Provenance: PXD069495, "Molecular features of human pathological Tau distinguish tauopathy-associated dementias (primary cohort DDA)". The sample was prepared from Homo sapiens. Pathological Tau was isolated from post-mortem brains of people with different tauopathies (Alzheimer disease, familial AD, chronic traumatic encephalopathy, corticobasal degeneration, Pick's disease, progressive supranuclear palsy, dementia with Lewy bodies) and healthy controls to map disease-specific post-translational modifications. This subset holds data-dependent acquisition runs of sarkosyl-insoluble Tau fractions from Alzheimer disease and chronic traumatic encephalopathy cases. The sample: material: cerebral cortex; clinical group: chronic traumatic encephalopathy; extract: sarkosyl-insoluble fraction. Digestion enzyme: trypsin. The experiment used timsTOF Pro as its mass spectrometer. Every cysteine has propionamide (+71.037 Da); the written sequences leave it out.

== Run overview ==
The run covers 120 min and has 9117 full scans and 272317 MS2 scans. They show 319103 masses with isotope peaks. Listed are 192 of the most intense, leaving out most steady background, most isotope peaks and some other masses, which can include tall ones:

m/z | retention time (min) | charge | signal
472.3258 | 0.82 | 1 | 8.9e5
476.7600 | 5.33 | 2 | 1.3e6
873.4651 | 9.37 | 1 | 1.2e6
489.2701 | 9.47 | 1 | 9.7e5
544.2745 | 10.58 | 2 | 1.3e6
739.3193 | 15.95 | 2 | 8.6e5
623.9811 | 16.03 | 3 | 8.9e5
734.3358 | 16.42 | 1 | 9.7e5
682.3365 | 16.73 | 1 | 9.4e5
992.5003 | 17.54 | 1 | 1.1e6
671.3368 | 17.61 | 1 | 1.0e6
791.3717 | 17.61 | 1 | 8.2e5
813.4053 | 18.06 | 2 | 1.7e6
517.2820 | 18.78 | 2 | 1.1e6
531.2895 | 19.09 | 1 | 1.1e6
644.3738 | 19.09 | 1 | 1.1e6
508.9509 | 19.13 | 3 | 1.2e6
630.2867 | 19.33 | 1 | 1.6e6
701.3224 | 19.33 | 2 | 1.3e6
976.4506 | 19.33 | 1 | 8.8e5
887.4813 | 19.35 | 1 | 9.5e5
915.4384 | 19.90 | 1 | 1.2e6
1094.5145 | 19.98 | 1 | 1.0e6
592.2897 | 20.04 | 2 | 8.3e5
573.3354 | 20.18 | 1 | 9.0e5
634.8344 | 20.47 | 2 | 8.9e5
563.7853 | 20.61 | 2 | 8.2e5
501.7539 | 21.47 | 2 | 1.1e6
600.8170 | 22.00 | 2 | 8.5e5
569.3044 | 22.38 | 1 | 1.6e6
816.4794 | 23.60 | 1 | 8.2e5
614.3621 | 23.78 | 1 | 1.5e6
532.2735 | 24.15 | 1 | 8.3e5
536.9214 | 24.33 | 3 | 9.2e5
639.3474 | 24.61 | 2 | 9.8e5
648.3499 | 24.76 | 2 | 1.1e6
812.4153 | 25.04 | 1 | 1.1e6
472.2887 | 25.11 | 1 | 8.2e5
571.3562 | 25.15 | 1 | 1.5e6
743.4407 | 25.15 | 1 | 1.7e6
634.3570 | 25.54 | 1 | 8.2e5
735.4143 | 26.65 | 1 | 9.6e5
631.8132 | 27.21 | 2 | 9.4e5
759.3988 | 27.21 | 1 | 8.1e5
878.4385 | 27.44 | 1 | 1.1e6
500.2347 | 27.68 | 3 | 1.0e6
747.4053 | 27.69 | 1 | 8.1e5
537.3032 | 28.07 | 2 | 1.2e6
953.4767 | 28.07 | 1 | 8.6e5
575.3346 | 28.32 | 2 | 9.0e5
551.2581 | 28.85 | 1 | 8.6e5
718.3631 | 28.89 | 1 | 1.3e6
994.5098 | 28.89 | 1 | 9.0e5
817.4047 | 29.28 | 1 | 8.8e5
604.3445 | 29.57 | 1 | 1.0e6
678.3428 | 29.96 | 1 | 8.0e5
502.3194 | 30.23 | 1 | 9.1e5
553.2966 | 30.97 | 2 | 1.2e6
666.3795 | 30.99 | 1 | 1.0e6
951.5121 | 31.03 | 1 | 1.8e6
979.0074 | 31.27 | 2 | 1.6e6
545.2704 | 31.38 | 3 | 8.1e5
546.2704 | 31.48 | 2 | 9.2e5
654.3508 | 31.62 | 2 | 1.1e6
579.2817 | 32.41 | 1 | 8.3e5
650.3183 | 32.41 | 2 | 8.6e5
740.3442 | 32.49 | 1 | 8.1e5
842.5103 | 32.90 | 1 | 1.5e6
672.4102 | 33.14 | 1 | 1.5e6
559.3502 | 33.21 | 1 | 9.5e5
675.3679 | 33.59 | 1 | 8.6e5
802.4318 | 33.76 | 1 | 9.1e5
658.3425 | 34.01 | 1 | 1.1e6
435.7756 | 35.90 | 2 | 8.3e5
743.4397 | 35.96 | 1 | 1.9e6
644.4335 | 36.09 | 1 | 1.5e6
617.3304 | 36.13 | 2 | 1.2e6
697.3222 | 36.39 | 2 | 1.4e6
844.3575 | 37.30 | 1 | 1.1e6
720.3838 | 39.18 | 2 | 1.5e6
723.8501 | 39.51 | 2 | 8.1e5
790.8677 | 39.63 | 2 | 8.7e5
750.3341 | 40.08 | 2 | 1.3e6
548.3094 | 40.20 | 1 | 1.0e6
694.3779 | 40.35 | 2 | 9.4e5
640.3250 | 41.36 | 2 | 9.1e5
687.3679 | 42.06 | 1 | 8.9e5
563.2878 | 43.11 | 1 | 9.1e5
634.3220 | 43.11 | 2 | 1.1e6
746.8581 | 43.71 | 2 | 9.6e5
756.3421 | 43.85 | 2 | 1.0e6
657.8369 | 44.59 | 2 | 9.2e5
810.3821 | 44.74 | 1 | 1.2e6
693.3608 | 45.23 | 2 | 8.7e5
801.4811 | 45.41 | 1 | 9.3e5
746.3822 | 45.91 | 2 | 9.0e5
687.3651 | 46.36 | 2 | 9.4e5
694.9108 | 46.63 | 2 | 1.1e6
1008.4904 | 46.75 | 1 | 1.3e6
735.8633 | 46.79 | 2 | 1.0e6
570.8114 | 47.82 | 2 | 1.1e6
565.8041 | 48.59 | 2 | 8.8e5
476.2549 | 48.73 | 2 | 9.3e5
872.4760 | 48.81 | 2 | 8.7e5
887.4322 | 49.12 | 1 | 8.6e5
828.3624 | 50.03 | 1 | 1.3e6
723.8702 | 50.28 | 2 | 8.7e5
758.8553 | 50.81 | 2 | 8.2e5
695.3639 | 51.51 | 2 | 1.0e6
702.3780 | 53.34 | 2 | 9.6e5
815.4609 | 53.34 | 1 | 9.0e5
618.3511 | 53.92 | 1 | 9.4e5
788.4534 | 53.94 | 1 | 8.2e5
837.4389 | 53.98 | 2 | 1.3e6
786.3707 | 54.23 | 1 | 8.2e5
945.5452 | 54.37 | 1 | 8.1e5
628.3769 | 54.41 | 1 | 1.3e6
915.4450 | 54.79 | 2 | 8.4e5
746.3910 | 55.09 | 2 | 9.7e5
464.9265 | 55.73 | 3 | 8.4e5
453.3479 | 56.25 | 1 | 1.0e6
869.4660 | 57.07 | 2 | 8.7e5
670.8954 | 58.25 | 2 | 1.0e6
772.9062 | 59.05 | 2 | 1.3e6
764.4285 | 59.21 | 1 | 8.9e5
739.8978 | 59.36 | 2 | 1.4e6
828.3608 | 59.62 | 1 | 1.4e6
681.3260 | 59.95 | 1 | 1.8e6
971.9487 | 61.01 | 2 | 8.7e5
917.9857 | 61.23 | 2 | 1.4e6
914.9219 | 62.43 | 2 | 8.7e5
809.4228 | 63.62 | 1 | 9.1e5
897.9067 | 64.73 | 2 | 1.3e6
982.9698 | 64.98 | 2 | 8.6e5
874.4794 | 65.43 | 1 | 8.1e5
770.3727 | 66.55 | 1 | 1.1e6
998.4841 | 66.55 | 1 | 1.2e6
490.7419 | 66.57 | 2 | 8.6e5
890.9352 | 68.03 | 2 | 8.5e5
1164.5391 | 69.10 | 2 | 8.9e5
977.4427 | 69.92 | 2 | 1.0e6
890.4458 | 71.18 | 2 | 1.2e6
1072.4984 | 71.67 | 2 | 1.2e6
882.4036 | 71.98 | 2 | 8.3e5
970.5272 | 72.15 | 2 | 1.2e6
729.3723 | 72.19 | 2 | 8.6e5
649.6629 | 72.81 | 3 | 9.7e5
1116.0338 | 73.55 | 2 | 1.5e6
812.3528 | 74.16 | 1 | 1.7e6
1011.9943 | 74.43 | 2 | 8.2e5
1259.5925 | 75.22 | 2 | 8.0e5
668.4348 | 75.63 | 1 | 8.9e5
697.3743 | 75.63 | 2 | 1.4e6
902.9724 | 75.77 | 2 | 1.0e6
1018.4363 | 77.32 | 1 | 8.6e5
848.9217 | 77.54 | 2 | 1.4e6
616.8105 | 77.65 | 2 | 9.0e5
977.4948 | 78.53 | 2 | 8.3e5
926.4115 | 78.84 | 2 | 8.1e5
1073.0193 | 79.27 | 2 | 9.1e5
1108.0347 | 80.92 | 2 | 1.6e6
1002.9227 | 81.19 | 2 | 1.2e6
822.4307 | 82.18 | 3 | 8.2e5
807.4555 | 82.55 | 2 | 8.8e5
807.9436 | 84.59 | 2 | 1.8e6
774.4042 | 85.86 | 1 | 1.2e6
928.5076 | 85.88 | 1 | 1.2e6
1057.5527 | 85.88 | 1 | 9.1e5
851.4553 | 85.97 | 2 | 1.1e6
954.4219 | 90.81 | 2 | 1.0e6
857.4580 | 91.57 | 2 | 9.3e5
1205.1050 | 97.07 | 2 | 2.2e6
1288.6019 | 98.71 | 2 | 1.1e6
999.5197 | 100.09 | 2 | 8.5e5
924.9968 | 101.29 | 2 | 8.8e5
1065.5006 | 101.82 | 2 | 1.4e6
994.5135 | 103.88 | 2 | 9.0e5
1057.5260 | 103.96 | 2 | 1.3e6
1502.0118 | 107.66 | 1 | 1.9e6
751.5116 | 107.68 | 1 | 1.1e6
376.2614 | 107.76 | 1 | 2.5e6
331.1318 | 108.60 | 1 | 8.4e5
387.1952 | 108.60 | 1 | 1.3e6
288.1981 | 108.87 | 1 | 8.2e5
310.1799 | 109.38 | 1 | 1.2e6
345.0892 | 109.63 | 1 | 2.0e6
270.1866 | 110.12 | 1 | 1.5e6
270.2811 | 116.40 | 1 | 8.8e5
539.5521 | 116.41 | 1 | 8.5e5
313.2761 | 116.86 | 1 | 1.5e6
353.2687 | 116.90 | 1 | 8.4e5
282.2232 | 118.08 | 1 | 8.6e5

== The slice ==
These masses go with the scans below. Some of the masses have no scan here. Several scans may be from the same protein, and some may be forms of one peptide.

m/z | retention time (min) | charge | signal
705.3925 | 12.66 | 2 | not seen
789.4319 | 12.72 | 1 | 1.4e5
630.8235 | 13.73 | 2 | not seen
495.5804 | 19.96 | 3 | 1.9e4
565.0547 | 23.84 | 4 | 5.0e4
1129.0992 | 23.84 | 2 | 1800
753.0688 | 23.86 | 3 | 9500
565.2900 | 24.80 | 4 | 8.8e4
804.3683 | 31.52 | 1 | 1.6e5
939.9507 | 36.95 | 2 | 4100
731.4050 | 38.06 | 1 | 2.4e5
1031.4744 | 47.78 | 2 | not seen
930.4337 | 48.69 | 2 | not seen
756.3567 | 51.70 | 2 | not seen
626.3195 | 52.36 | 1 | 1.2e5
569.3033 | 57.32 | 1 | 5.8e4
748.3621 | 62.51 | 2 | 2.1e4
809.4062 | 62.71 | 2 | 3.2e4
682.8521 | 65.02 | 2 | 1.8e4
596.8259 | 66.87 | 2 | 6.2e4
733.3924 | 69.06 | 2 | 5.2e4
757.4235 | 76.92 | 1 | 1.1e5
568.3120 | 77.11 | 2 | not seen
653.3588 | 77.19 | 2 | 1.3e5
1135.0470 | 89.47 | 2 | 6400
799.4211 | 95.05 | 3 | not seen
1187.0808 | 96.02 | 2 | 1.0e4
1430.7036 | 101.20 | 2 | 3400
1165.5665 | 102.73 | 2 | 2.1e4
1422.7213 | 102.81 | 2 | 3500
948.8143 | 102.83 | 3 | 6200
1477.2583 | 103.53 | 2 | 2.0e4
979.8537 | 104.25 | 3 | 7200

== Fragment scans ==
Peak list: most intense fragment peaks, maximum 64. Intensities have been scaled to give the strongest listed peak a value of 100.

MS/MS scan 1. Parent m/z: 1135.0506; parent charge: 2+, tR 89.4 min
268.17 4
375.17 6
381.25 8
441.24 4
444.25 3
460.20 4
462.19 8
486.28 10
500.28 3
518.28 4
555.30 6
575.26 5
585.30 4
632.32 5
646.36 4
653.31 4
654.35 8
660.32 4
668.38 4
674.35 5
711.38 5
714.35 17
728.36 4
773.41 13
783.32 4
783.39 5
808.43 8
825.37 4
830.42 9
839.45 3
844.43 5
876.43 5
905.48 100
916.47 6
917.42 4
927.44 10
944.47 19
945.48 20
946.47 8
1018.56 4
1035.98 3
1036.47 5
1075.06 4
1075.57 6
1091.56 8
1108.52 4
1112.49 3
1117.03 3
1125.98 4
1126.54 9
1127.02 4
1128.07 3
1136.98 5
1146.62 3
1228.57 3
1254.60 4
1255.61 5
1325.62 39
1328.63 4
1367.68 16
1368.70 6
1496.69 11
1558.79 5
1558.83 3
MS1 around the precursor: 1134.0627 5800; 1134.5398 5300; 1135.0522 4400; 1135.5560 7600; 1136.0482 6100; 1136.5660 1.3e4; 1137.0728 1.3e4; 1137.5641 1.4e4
Top hit: VVCICLGNPPETFTWEYR (0.90)
Explained peaks:
1325.62,y10
945.48,b8 isotope
944.47,b8
773.41,b6
1496.69,y12
927.44,b8-NH3
486.28,b4
1126.54,precursor-NH3^2
830.42,b7
462.19,CIC internal
1036.47,y16^2 isotope
660.32,b5
653.31,y4
1228.57,y9
1035.98,y16^2

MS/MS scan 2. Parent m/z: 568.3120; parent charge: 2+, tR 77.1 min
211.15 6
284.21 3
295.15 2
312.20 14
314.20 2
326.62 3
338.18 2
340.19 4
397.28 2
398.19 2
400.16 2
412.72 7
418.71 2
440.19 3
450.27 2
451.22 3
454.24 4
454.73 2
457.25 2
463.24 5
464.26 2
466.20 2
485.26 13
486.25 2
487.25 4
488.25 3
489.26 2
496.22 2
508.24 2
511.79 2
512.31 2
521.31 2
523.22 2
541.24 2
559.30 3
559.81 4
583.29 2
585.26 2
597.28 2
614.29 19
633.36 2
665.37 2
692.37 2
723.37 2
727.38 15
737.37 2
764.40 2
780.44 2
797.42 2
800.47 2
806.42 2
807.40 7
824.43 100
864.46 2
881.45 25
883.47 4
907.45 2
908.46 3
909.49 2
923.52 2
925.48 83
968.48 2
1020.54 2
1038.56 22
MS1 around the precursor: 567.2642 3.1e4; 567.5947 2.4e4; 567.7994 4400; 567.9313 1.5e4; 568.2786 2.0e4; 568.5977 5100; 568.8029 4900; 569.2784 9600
Top hit: PITPLEFYR (0.99)
Explained peaks:
824.43,y6
925.48,y7
1038.56,y8
614.29,y4
727.38,y5
312.20,b3
485.26,y3
412.72,y6^2
807.40,y6-NH3
211.15,b2
463.24,y7^2
487.25,PLEF internal
559.81,precursor-NH3^2
340.19,PLE internal
454.24,y7-H2O^2
908.46,y7-NH3
559.30,precursor-H2O^2
780.44,b7-H2O
338.18,y2
1020.54,y8-H2O
597.28,y4-NH3
806.42,y6-H2O
454.73,y7-NH3^2
633.36,b6-H2O

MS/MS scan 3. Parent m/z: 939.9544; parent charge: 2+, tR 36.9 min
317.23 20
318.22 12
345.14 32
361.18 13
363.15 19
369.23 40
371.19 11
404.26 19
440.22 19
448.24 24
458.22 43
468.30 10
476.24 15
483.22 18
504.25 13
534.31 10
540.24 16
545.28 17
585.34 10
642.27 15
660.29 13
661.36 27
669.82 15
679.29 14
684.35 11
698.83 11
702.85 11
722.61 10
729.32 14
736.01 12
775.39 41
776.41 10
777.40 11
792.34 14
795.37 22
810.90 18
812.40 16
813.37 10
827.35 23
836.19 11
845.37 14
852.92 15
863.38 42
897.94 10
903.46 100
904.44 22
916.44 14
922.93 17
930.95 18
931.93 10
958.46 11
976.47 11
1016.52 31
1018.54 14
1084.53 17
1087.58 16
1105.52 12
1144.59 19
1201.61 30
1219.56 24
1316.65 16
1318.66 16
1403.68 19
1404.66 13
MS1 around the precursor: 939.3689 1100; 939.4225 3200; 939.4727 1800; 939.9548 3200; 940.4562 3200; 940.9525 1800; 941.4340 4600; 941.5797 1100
Top hit: SSTSLSN(deam)GGAIQNQESGIK (0.99)
Explained peaks:
903.46,y8
458.22,b5-H2O
863.38,b10
775.39,y7
345.14,b4-H2O
1016.52,y9
1201.61,y12
661.36,y6
404.26,y4
1403.68,y14
1144.59,y11
363.15,b4
930.95,precursor-H2O^2
1316.65,y13
1087.58,y10
476.24,b5
852.92,y17^2
845.37,b10-H2O
792.34,b9
660.29,b7-H2O
958.46,b11-H2O
976.47,b11

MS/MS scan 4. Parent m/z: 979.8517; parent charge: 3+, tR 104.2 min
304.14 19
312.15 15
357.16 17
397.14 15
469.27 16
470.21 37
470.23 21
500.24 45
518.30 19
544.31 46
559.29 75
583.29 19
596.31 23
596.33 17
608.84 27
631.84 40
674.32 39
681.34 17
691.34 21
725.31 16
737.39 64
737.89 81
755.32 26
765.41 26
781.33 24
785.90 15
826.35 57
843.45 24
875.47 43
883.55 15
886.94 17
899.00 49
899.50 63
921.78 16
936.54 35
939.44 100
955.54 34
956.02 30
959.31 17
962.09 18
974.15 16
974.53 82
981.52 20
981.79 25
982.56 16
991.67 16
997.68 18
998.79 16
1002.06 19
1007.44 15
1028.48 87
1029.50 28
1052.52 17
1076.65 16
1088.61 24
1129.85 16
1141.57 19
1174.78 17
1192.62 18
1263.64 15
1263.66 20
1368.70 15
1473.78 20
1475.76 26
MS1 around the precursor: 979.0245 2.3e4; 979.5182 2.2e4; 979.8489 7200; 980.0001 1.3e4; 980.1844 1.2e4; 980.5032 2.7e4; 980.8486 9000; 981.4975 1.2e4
Top hit: HVPEEVLAVLEQEPIILPAWDPMGALA (0.90)
Explained peaks:
1028.48,y10
974.53,b9
737.89,b13^2 isotope
559.29,y6
737.39,b13^2
899.50,b16^2 isotope
899.00,b16^2
544.31,b10^2
875.47,b8
674.32,y7
955.54,b17^2
608.84,b11^2
691.34,b6
1473.78,b13
1141.57,y11
357.16,PMGA internal
785.90,b14^2

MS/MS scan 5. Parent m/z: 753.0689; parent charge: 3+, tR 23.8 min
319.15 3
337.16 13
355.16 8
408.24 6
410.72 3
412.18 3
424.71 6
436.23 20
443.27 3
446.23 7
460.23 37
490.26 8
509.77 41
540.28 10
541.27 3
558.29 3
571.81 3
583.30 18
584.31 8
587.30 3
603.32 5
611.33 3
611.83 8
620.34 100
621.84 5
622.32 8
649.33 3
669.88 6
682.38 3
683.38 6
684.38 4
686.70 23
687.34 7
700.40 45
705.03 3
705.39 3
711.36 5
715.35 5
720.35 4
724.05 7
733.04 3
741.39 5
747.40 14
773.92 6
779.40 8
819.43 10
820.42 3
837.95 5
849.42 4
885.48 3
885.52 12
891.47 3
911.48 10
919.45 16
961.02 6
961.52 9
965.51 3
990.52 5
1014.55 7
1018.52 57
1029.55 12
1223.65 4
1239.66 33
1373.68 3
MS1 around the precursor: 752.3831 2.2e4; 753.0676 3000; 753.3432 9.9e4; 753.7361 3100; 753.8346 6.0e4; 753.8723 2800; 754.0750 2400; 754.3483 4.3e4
Top hit: AQHVFQHAVPQEGKPITNQK (0.99)
Explained peaks:
620.34,y11^2
1018.52,b9
700.40,y6
509.77,b9^2
460.23,b8^2
1239.66,y11
686.70,y18^3
436.23,b4
583.30,b5
919.45,b8
747.40,precursor-NH3^3
337.16,b3
885.52,y8
1029.55,y18^2
819.43,b15-NH3^2
911.48,y16^2
540.28,PQEGK internal
961.52,y17^2 isotope
490.26,y4
622.32,b11^2
611.83,y11-NH3^2
779.40,b14^2
355.16,PQE internal
1014.55,y9
408.24,a4
961.02,y17^2
683.38,y6-NH3
424.71,b7^2
669.88,y12^2
773.92,y14^2
990.52,a9
837.95,y15^2
711.36,b6
715.35,b13^2
443.27,y8^2
891.47,a8
571.81,y10^2
611.33,y11-H2O^2
705.39,y13^2
558.29,b10^2
319.15,b3-H2O
682.38,y6-H2O

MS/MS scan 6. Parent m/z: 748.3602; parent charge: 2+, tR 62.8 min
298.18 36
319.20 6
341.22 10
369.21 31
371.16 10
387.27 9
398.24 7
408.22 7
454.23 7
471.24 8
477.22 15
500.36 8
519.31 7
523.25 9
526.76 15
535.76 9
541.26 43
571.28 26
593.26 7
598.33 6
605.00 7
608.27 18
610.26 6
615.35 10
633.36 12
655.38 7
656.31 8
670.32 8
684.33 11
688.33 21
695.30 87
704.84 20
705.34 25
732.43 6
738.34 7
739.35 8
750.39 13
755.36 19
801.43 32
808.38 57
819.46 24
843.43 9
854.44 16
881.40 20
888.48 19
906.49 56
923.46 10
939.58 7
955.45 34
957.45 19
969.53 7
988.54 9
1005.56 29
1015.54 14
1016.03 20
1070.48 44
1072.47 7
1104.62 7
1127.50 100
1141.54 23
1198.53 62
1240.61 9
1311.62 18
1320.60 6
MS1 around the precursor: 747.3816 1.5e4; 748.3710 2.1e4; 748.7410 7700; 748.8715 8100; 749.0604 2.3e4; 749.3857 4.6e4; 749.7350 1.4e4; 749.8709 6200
Top hit: SPLAGDFISMQCR (0.99)
Explained peaks:
1127.50,y9
695.30,y5
1198.53,y10
808.38,y6
1070.48,y8
541.26,b6
298.18,b3
955.45,y7
369.21,b4
705.34,y12^2 isotope
688.33,b7
704.84,y12^2
608.27,y4
1311.62,y11
477.22,y3
341.22,a4
523.25,b6-H2O
656.31,y11^2
670.32,b7-H2O
739.35,precursor-H2O^2
408.22,b5-H2O

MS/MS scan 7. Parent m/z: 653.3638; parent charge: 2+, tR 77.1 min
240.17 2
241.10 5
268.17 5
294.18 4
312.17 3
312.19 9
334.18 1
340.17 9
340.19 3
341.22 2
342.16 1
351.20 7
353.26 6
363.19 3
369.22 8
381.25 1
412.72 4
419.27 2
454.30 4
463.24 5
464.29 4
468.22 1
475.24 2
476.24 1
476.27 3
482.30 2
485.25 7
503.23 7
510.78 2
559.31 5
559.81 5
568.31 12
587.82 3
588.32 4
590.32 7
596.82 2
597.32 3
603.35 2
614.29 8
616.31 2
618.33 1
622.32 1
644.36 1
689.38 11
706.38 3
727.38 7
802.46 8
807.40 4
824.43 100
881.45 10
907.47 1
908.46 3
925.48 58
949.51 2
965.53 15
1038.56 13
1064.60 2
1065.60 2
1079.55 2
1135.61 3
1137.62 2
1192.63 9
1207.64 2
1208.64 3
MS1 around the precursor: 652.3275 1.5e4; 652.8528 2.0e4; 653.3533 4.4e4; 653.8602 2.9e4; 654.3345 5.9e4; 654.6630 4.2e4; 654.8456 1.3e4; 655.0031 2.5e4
Compared with scan 2, the neutral mass is about 170.10 Da heavier. Shared peaks include that scan's y3, y4, y5, y6, y6^2, y7, y7^2 and y8. Moved by the same mass: scan 2's b2 to 381.25 (b4 here), b3 to 482.30 (b5 here).
Top hit: IGPITPLEFYR (0.99)
Explained peaks:
824.43,y6
925.48,y7
1038.56,y8
568.31,y9^2
312.19,PIT internal
1192.63,y10
614.29,y4
369.22,GPIT internal
727.38,y5
485.25,y3
353.26,a4
463.24,y7^2
559.81,y9-H2O^2 isotope
559.31,y9-H2O^2
268.17,b3
412.72,y6^2
807.40,y6-NH3
464.29,b5-H2O
294.18,PIT-H2O internal
454.30,a5
1135.61,y9
908.46,y7-NH3
340.19,PLE internal
587.82,y10-H2O^2
482.30,b5
510.78,y8-H2O^2
240.17,a3
596.82,y10^2
644.36,precursor-H2O^2
468.22,y3-NH3
907.47,y7-H2O
381.25,b4

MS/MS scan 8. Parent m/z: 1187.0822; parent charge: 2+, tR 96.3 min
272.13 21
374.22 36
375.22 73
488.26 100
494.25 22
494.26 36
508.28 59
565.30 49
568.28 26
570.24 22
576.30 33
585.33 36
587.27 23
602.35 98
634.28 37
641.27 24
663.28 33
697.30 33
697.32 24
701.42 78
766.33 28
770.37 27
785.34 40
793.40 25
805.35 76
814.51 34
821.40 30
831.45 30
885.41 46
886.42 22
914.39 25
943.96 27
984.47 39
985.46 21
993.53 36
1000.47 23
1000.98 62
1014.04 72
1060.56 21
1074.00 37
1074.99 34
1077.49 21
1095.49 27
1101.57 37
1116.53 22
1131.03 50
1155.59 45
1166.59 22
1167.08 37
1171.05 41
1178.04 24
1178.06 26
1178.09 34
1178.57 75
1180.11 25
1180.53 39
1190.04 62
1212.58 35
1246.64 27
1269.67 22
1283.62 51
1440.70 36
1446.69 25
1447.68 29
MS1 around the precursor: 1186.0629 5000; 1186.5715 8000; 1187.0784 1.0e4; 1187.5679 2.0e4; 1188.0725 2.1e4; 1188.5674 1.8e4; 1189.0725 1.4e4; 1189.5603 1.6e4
Top hit: LLM(ox)NPANDGGQWDMLVNIVEK (0.99)
Explained peaks:
488.26,b4
602.35,y5
701.42,y6
1178.57,precursor-NH3^2
375.22,y3
885.41,b8
1074.00,y19^2
585.33,y5-NH3
374.22,b3
814.51,y7
1178.09,precursor-H2O^2
770.37,b7
1246.64,y10
568.28,b5-NH3
793.40,y14-H2O^2
1000.47,y18^2
886.42,y16-NH3^2
1060.56,y9

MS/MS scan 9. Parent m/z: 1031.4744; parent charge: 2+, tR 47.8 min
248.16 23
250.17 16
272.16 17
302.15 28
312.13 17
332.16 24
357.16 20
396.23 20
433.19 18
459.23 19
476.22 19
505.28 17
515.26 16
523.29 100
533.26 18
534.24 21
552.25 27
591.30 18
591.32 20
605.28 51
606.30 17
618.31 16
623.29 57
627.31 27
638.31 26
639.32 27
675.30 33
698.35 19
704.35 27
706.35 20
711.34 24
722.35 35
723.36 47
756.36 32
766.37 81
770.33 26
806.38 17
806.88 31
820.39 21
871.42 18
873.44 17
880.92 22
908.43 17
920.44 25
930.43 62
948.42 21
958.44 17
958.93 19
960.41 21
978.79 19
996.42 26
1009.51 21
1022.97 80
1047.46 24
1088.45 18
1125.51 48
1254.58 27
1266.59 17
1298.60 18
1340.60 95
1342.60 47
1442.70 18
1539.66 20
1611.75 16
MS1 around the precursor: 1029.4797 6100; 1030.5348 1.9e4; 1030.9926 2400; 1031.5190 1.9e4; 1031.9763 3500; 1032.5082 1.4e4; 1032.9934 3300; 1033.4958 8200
Top hit: AMTFTAVSEKDDQDGAFTK (0.99)
Explained peaks:
523.29,y5
1340.60,y12
766.37,y7
1022.97,precursor-NH3^2
930.43,y17^2
623.29,b6
605.28,b6-H2O
722.35,b7
806.88,y15^2 isotope
552.25,b5
704.35,b7-H2O
638.31,y6
770.33,b14^2
996.42,y9
920.44,b9-H2O
711.34,y13-H2O^2
248.16,y2
534.24,b5-H2O
1539.66,b14
433.19,b4-H2O
806.38,y15^2
958.44,b18^2
505.28,y5-H2O
272.16,TAV internal
1611.75,y15

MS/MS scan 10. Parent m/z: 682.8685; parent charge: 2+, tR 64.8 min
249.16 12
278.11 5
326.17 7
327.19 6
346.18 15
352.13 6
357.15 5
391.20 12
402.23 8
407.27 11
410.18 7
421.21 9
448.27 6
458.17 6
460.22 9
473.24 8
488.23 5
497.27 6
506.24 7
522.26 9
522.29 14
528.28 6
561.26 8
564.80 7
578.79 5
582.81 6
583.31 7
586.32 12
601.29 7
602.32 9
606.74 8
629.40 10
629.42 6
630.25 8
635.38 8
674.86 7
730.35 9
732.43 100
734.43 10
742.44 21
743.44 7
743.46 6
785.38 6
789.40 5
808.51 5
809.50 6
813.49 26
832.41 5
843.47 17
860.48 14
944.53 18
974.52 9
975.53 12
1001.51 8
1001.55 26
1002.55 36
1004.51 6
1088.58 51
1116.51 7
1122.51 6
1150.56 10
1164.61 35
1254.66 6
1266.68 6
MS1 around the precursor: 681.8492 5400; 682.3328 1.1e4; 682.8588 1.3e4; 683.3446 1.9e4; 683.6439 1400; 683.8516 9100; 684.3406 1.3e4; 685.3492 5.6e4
Top hit: LYNNQPIDFLK (0.99)
Explained peaks:
732.43,y6
1088.58,y9
843.47,y7-NH3
522.29,y4
860.48,y7
249.16,a2
391.20,b3
586.32,PIDFL internal
407.27,y3
974.52,y8
730.35,b6
635.38,y5
473.24,PIDF internal
326.17,PID internal
357.15,NNQ internal

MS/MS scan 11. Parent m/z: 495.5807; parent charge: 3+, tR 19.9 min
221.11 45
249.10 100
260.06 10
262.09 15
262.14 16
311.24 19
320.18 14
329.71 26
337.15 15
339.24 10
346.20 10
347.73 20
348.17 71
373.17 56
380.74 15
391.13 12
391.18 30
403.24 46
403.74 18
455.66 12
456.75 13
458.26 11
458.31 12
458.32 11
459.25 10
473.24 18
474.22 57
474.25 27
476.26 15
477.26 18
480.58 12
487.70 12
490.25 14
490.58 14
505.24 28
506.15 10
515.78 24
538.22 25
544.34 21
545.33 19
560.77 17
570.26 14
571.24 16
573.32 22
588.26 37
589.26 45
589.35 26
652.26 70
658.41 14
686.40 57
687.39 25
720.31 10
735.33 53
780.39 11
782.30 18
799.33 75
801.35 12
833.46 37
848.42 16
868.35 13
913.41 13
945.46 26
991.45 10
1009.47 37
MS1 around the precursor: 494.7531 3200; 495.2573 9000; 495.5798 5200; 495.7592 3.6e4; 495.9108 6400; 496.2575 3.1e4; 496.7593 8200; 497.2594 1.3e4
Top hit: (pyro)-EHVKPLFNM(ox)EDK (0.70)
Explained peaks:
249.10,b2
799.33,y6
348.17,b3
652.26,y5
686.40,b6
474.22,y4-CH4SO
373.17,y3-H2O
735.33,y6-CH4SO
221.11,a2
833.46,b7
588.26,y5-CH4SO
1009.47,y8
391.18,y3
505.24,y8^2
945.46,y8-CH4SO
538.22,y4
573.32,b5
782.30,y6-NH3
473.24,y8-CH4SO^2
560.77,y9-NH3^2
262.14,y2
848.42,y7-CH4SO
476.26,b4
658.41,a6
320.18,a3
458.26,b4-H2O
991.45,y8-H2O

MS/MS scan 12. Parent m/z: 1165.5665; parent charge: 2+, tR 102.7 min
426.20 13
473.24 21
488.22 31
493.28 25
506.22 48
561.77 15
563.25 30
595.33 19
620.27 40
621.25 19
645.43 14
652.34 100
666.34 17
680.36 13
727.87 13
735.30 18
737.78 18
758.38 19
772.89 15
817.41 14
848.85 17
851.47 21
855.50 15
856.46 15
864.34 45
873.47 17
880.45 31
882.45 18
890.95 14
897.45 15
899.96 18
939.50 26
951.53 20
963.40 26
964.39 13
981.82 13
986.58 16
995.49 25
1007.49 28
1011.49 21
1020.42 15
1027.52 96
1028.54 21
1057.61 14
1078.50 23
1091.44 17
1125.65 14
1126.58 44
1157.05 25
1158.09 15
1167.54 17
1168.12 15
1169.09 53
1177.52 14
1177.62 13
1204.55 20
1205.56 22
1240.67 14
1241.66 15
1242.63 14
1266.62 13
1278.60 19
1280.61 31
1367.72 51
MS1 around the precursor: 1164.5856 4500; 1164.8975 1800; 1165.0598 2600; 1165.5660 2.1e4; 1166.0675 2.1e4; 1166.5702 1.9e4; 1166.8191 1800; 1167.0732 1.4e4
Top hit: (ac)-SGGVYGGDEVGALVFDIGSFSVR (0.99)
Explained peaks:
652.34,y6
1027.52,y9
1367.72,y13
506.22,b5
864.34,b9
1126.58,y10
620.27,b7
488.22,b5-H2O
880.45,y8
563.25,b6
963.40,b10
1157.05,precursor-NH3^2
1205.56,b13 isotope
1204.55,b13
595.33,y5
735.30,b8
1091.44,b12
1020.42,b11

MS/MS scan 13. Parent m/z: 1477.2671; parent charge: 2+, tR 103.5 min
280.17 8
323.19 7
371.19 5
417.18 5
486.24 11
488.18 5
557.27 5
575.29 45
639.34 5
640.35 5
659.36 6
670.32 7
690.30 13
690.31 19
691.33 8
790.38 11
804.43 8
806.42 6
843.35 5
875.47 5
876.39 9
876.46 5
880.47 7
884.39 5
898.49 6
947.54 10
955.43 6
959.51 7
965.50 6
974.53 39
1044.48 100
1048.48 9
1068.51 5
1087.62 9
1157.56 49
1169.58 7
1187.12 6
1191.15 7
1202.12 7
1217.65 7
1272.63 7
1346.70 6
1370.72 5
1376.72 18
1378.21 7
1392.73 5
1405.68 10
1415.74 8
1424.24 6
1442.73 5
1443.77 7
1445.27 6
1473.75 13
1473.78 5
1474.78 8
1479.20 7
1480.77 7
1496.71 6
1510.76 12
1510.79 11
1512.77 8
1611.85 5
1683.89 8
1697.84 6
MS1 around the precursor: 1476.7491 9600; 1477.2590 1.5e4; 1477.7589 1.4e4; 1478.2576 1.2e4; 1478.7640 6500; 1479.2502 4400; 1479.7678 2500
Relative to scan 4, this peptide measures about 15.99 Da heavier. The peaks in common include scan 4's b6, b8, b9 and b13. Moved by the same mass: that scan's y6 to 575.29, y7 to 690.31, y10 to 1044.48, y11 to 1157.56.
Top hit: HVPEEVLAVLEQEPIILPAWDPM(ox)GALA (0.80); HVPEEVLAVLEQEPIILPAWDP(ox)MGALA (0.05)
Explained peaks for the leading candidate:
1044.48,y10
1157.56,y11
575.29,y6
974.53,b9
690.31,y7
1473.75,b13
486.24,PM(ox)GAL internal
876.39,y8
1087.62,b10
804.43,b7
1683.89,b15
691.33,b6
1480.77,y14
1424.24,b26-NH3^2
1445.27,precursor-CH4SO^2
875.47,b8
371.19,LEQ internal

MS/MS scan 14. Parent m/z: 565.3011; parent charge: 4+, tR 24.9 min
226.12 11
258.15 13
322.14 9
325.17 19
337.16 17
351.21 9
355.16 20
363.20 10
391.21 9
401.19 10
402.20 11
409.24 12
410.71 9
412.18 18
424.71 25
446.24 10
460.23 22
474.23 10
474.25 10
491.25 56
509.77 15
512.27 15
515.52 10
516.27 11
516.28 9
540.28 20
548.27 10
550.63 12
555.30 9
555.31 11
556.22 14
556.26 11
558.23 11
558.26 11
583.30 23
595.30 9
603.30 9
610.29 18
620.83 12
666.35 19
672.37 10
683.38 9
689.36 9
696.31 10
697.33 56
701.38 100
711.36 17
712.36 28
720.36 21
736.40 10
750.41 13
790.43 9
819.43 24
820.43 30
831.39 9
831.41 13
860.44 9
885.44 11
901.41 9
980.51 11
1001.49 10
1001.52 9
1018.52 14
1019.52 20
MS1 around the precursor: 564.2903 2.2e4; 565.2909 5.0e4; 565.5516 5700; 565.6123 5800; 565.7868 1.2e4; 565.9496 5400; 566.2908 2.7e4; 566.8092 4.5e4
Top hit: AQHVFQHAVPQEGKPITN(deam)QK (0.45); AQHVFQHAVPQEGKPITNQ(deam)K (0.40)
Explained peaks for the leading candidate:
701.38,y6
491.25,y4
424.71,b7^2
819.43,b15-NH3^2
583.30,b5
460.23,b8^2
355.16,PQE internal
540.28,PQEGK internal
412.18,PQEG internal
711.36,b6
337.16,b3
509.77,b9^2
1018.52,b9
258.15,y2-NH3
620.83,y11^2
1001.49,b9-NH3
474.23,y4-NH3
683.38,y6-H2O
831.39,b7-NH3

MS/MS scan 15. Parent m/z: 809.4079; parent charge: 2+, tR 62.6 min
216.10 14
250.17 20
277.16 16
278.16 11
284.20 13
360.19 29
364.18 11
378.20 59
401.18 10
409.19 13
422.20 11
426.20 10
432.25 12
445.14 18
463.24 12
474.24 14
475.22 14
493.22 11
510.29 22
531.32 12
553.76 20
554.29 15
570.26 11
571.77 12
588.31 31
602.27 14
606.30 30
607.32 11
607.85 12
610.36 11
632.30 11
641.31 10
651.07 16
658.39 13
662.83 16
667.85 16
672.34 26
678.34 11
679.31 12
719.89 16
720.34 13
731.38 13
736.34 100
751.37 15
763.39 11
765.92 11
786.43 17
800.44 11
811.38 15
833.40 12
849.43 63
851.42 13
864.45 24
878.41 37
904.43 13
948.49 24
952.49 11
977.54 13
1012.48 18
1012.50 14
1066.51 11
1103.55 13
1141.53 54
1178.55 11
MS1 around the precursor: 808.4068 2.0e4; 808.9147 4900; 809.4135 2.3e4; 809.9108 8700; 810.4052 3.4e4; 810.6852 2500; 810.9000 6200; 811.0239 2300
Top hit: LYTVEYLSNM(ox)VGGR (0.90)
Explained peaks:
736.34,y7
849.43,y8
378.20,b3
1141.53,y10
588.31,b5-H2O
606.30,b5
360.19,b3-H2O
672.34,y7-CH4SO
948.49,y9-CH4SO
864.45,b7-H2O
1012.48,y9
277.16,b2
751.37,b6-H2O
1066.51,b9-NH3

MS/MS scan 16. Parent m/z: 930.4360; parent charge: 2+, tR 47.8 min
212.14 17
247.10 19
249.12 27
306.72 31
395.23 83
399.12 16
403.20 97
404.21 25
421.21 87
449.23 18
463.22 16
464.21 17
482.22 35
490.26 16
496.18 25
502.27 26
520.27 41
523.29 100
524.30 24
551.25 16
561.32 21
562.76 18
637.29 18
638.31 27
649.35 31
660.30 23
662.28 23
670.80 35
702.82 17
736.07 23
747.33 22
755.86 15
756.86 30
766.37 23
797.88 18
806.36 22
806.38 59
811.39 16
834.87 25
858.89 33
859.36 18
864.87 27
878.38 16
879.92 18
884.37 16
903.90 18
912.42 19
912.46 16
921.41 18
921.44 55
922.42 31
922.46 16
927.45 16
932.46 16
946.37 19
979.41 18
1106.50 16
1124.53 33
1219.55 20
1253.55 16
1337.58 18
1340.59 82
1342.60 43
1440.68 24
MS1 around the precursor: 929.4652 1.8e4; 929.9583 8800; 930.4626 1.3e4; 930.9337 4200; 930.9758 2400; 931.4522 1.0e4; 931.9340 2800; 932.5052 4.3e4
Compared with scan 9, this peptide measures about 202.08 Da lighter. Shared peaks include scan 9's y5, y6, y7, y12 and y15^2. Shifted by that mass: scan 9's b6 to 421.21 (b4 here), b7 to 520.27 (b5 here), b14 to 1337.58 (b12 here).
Top hit: TFTAVSEKDDQDGAFTK (0.99)
Explained peaks:
523.29,y5
403.20,b4-H2O
421.21,b4
395.23,y3
1340.59,y12
806.38,y15^2
921.44,precursor-H2O^2
520.27,b5
670.80,y12^2
1124.53,y10
249.12,b2
638.31,y6
502.27,b5-H2O
660.30,b12-H2O^2
662.28,y12-NH3^2
766.37,y7
747.33,y14-NH3^2
449.23,y4-NH3
797.88,y15-NH3^2
879.92,y16^2
979.41,y9-NH3
1337.58,b12
562.76,y10^2
1253.55,y11
1106.50,y10-H2O
755.86,y14^2

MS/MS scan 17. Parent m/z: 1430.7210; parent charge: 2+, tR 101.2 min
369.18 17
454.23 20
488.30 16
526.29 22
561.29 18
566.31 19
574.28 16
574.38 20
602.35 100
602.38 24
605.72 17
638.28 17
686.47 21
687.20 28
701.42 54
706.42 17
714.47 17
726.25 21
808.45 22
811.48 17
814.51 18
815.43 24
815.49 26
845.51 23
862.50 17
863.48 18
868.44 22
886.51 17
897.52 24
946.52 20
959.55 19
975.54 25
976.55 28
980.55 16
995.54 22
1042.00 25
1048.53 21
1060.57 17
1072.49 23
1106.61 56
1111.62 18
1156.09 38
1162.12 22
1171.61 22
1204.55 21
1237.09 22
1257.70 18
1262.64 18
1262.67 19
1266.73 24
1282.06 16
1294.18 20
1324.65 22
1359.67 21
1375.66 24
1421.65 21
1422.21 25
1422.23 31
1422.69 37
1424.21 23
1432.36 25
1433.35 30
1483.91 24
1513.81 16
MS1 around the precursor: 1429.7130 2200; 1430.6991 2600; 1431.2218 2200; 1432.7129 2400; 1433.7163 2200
Against scan 8, the neutral mass is about 487.28 Da heavier. The peaks in common include that scan's y5, y6, y7 and y9. Shifted by that mass: that scan's b4 to 975.54 (b8 here).
Top hit: LVQFLLM(ox)NPANDGGQWDMLVNIVEK (0.65); LVQFLLMNPANDGGQWDM(ox)LVNIVEK (0.20)
Explained peaks for the leading candidate:
602.35,y5
701.42,y6
975.54,b8
1422.21,precursor-NH3^2
1324.65,y23^2
814.51,y7
1060.57,y9

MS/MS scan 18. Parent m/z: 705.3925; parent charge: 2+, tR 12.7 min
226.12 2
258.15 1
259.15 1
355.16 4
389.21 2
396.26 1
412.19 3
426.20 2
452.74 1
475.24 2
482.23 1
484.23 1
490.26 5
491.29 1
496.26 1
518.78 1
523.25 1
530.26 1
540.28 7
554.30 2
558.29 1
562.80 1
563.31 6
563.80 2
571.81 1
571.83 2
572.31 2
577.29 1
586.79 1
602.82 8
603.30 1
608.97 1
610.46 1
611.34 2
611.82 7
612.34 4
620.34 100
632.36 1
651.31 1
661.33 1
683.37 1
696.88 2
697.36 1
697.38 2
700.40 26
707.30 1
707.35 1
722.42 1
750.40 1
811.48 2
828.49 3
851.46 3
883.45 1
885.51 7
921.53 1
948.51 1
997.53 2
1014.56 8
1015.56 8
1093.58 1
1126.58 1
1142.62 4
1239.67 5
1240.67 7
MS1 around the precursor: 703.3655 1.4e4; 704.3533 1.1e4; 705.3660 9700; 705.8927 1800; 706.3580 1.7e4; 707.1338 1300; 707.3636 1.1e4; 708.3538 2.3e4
Relative to scan 5, this peptide measures about 847.41 Da lighter. Shared peaks include scan 5's y4, y6, y8, y9, y10^2, y11 and y11^2.
Top hit: AVPQEGKPITNQK (0.99)
Explained peaks:
620.34,y11^2
700.40,y6
1015.56,y9 isotope
1014.56,y9
540.28,PQEGK internal
885.51,y8
611.82,y11-NH3^2
563.31,y10-NH3^2
1239.67,y11
490.26,y4
1142.62,y10
355.16,PQE internal
828.49,y7
611.34,y11-H2O^2
997.53,y9-NH3
697.38,precursor-NH3^2 isotope
811.48,y7-NH3
226.12,PQ internal
389.21,y3
696.88,precursor-NH3^2
562.80,y10-H2O^2
683.37,y6-NH3
258.15,y2-NH3
571.81,y10^2

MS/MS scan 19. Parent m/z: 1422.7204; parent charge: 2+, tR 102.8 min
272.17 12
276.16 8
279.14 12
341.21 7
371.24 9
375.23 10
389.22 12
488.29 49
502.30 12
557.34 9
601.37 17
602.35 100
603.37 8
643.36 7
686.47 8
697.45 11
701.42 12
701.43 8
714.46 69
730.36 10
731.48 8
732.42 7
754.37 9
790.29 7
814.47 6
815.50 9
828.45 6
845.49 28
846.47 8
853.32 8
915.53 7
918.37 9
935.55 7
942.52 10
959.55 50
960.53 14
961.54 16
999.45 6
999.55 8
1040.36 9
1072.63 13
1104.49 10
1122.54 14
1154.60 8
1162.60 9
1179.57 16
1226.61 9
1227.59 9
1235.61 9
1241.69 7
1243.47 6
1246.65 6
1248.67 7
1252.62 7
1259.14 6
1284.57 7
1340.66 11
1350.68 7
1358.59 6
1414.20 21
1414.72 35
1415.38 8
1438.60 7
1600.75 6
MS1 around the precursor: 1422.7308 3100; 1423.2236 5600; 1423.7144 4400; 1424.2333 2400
Against scan 8, this peptide measures about 471.28 Da heavier. Shared peaks include that scan's y5, y6 and y10. Moved by the same mass: that scan's b3 to 845.49 (b7 here), b4 to 959.55 (b8 here).
Top hit: LVQFLLMNPANDGGQWDMLVNIVEK (0.99)
Explained peaks:
602.35,y5
714.46,b6
959.55,b8
488.29,b4
845.49,b7
1414.20,precursor-NH3^2
601.37,b5
1122.54,y20^2
502.30,QFLL internal
389.22,QFL internal
701.42,y6
942.52,b8-NH3
1252.62,y22^2
1246.65,y10

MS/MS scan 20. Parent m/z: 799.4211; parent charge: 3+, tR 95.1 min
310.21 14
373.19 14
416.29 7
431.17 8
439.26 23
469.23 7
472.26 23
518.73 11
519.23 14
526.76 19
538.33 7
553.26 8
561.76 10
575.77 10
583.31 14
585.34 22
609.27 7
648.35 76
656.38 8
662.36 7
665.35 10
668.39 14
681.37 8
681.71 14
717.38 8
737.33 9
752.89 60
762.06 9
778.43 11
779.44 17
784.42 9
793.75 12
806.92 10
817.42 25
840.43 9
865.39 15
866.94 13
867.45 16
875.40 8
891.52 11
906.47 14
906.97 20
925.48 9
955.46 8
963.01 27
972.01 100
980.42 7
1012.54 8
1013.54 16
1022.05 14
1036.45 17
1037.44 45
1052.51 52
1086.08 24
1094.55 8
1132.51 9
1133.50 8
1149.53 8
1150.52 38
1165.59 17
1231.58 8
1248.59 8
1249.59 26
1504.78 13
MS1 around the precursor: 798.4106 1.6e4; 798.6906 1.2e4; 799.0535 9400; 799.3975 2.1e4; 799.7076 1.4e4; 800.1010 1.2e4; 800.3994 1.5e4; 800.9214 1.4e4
Top hit: PQFVLAQNVGTTHDLLDICLK (0.90)
Explained peaks:
963.01,y17^2
1086.08,y19^2
472.26,b4
585.34,b5
906.97,y16^2 isotope
906.47,y16^2
373.19,b3
793.75,precursor-NH3^3
806.92,y14^2
784.42,b7
925.48,b17^2
1012.54,y18^2
656.38,b6
662.36,y5

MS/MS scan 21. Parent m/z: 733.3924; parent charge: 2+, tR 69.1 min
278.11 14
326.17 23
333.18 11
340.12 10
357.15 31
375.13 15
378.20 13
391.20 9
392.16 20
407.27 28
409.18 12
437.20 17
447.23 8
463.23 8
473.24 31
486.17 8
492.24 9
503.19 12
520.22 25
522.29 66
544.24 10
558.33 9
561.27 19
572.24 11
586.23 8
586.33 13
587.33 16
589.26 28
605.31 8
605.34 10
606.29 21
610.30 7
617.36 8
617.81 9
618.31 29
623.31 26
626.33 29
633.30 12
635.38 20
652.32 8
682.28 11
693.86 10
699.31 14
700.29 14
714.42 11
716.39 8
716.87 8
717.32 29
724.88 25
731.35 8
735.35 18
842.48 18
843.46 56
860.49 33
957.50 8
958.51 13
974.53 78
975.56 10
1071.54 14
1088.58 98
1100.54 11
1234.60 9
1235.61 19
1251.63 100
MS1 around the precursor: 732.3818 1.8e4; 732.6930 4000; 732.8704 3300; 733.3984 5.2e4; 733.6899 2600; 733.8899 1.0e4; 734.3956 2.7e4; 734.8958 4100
Against scan 10, the neutral mass is about 101.05 Da heavier. Shared peaks include that scan's y3, y4, y5, y7, y8 and y9. Moved by the same mass: that scan's b3 to 492.24 (b4 here).
Top hit: TLYNNQPIDFLK (0.99)
Explained peaks:
1251.63,y10
1088.58,y9
974.53,y8
522.29,y4
843.46,y7-NH3
860.49,y7
473.24,PIDF internal
357.15,NNQ internal
626.33,y10^2
717.32,b6-NH3
407.27,y3
589.26,b5-NH3
724.88,precursor-NH3^2
520.22,YNNQ internal
326.17,PID internal
606.29,b5
635.38,y5
392.16,YNN internal
842.48,y7-H2O
1071.54,y9-NH3
278.11,YN internal
378.20,b3
586.33,PIDFL internal
714.42,y6-H2O
391.20,LYN internal
617.81,y10-NH3^2
492.24,b4
1234.60,y10-NH3
957.50,y8-NH3
617.36,y5-H2O

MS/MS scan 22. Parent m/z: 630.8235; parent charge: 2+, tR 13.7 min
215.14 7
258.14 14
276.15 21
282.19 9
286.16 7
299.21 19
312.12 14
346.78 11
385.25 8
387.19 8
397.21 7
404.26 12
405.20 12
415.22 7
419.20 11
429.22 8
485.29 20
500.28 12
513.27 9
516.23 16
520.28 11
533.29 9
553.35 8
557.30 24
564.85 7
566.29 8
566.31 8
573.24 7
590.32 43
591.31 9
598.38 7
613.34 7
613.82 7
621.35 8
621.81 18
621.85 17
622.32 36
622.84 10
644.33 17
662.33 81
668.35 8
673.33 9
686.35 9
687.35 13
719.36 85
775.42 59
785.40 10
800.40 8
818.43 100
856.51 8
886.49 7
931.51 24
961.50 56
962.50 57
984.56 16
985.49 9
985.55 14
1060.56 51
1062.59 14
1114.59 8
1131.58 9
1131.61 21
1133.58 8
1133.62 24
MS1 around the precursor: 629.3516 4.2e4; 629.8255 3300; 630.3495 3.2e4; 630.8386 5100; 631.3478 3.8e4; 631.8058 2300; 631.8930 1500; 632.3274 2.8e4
Top hit: EAEIVEADKEK (0.99)
Explained peaks:
818.43,y7
719.36,y6
1060.56,y9
590.32,y5
931.51,y8
557.30,y10-H2O^2
276.15,y2
621.81,precursor-H2O^2
258.14,y2-H2O
312.12,b3-H2O
404.26,y3
1131.58,y10
985.49,b9
566.29,y10^2
800.40,y7-H2O
Looks chimeric with: KAVWLEKEEK (2+, m/z 630.36): b3 299.21, y3 405.20, b4 485.29, y4 533.29, y5 662.33, y6 775.42, y7 961.50, y9 1131.61

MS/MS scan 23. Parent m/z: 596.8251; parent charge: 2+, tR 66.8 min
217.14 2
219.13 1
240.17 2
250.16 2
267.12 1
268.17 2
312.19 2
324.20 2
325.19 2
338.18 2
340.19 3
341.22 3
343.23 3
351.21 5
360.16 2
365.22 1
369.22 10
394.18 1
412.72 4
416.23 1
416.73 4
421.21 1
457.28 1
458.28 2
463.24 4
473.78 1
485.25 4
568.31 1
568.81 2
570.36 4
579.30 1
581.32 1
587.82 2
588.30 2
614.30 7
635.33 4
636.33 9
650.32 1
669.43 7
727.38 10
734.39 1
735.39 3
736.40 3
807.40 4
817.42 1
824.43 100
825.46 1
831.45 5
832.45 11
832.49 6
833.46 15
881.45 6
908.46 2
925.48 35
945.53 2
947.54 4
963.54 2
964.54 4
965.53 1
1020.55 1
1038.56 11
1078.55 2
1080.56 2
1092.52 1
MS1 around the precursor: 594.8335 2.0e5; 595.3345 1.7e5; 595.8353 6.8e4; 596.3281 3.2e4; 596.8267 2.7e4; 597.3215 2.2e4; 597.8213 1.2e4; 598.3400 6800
Against scan 2, the neutral mass is about 57.03 Da heavier. The peaks in common include that scan's y3, y4, y5, y6, y6^2, y7, y7^2 and y8. Moved by the same mass: that scan's b2 to 268.17 (b3 here), b3 to 369.22 (b4 here).
Top hit: GPITPLEFYR (0.99)
Explained peaks:
824.43,y6
925.48,y7
1038.56,y8
369.22,b4
727.38,y5
614.30,y4
351.21,b4-H2O
463.24,y7^2
412.72,y6^2
485.25,y3
807.40,y6-NH3
340.19,PLE internal
341.22,a4
338.18,y2
312.19,PIT internal
588.30,precursor-NH3^2
268.17,b3
908.46,y7-NH3
250.16,b3-H2O
587.82,precursor-H2O^2
240.17,a3
568.81,y9^2 isotope
568.31,y9^2
1020.55,y8-H2O
650.32,PLEFY internal

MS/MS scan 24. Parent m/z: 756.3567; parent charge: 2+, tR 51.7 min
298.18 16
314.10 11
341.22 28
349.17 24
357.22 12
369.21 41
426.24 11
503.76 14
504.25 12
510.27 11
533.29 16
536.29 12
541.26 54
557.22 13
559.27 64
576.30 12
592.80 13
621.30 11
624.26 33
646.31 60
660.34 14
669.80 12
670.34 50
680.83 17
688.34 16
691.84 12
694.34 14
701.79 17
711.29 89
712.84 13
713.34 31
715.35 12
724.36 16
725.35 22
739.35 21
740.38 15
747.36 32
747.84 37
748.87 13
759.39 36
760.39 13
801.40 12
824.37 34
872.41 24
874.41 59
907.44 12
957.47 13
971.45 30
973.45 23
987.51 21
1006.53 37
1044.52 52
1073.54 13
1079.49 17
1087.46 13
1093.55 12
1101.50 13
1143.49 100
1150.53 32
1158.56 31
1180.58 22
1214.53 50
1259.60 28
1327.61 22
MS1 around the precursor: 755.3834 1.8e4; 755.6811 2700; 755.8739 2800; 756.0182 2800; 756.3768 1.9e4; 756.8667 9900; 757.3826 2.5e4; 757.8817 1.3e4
Against scan 6, the neutral mass is about 15.99 Da heavier. The peaks in common include scan 6's b3, b4, b6 and b7. Shifted by that mass: that scan's y4 to 624.26, y5 to 711.29, y6 to 824.37, y7 to 971.45, y9 to 1143.49.
Top hit: SPLAGDFISM(ox)QCR (0.99)
Explained peaks:
1143.49,y9
711.29,y5
541.26,b6
1214.53,y10
369.21,b4
747.84,precursor-NH3^2
824.37,y6
624.26,y4
1150.53,y10-CH4SO
747.36,precursor-H2O^2
971.45,y7
341.22,a4
349.17,y2
1327.61,y11
1079.49,y9-CH4SO
298.18,b3
688.34,b7
724.36,precursor-CH4SO^2
660.34,a7
712.84,y12^2
801.40,b8
426.24,b5

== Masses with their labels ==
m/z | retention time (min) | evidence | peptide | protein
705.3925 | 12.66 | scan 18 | AVPQEGKPITNQK | BLMH
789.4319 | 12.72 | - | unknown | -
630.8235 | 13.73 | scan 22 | EAEIVEADKEK | CACNA1B
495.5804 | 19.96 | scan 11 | (pyro)-EHVKPLFNM(ox)EDK (uncertain) | BLMH, if the peptide is right
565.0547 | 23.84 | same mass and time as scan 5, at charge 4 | AQHVFQHAVPQEGKPITNQK | BLMH
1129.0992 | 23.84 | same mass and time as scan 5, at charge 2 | AQHVFQHAVPQEGKPITNQK | BLMH
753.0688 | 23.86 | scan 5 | AQHVFQHAVPQEGKPITNQK | BLMH
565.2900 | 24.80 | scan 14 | AQHVFQHAVPQEGKPITN(deam)QK (site uncertain) | BLMH
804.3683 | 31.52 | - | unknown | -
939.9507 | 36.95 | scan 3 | SSTSLSN(deam)GGAIQNQESGIK | CACNA1B
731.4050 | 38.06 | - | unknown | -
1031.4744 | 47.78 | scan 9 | AMTFTAVSEKDDQDGAFTK | BLMH
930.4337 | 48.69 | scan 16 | TFTAVSEKDDQDGAFTK | BLMH
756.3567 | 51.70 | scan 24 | SPLAGDFISM(ox)QCR | ACTL6B
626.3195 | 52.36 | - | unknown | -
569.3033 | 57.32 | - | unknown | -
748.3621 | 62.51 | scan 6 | SPLAGDFISMQCR | ACTL6B
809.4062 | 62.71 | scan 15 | LYTVEYLSNM(ox)VGGR | BLMH
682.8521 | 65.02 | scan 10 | LYNNQPIDFLK | BLMH
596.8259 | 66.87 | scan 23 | GPITPLEFYR | BLMH
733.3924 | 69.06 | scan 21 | TLYNNQPIDFLK | BLMH
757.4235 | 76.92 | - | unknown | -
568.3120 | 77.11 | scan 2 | PITPLEFYR | BLMH
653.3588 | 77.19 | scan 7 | IGPITPLEFYR | BLMH
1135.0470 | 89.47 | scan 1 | VVCICLGNPPETFTWEYR | BLMH
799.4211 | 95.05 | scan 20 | PQFVLAQNVGTTHDLLDICLK | BLMH
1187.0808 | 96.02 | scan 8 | LLM(ox)NPANDGGQWDMLVNIVEK | BLMH
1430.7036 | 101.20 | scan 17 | LVQFLLM(ox)NPANDGGQWDMLVNIVEK (site uncertain) | BLMH
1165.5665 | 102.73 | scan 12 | (ac)-SGGVYGGDEVGALVFDIGSFSVR | ACTL6B
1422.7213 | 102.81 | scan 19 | LVQFLLMNPANDGGQWDMLVNIVEK | BLMH
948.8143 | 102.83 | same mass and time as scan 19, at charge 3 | LVQFLLMNPANDGGQWDMLVNIVEK | BLMH
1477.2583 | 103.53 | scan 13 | HVPEEVLAVLEQEPIILPAWDPM(ox)GALA (site uncertain) | BLMH
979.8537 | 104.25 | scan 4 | HVPEEVLAVLEQEPIILPAWDPMGALA | BLMH

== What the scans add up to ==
- Scans 1, 2, 4, 5, 7, 8, 9, 10, 13, 14, 15, 16, 17, 18, 19, 20, 21 and 23: 15 peptides of Bleomycin hydrolase (BLMH, Q13867). These scans cover residues 22-42, 49-68, 132-156, 219-236, 245-255, 283-296, 298-309, 373-391 and 428-454 of its 455 residues. Scan 11 may belong here too.
- Scans 3 and 22: 2 peptides of Voltage-dependent N-type calcium channel subunit alpha-1B (CACNA1B, Q00975). These scans cover residues 1005-1015 and 1916-1934 of its 2339 residues.
- Scans 6, 12 and 24: 2 peptides of Actin-like protein 6B (ACTL6B, O94805). These scans cover residues 2-24 and 192-204 of its 426 residues.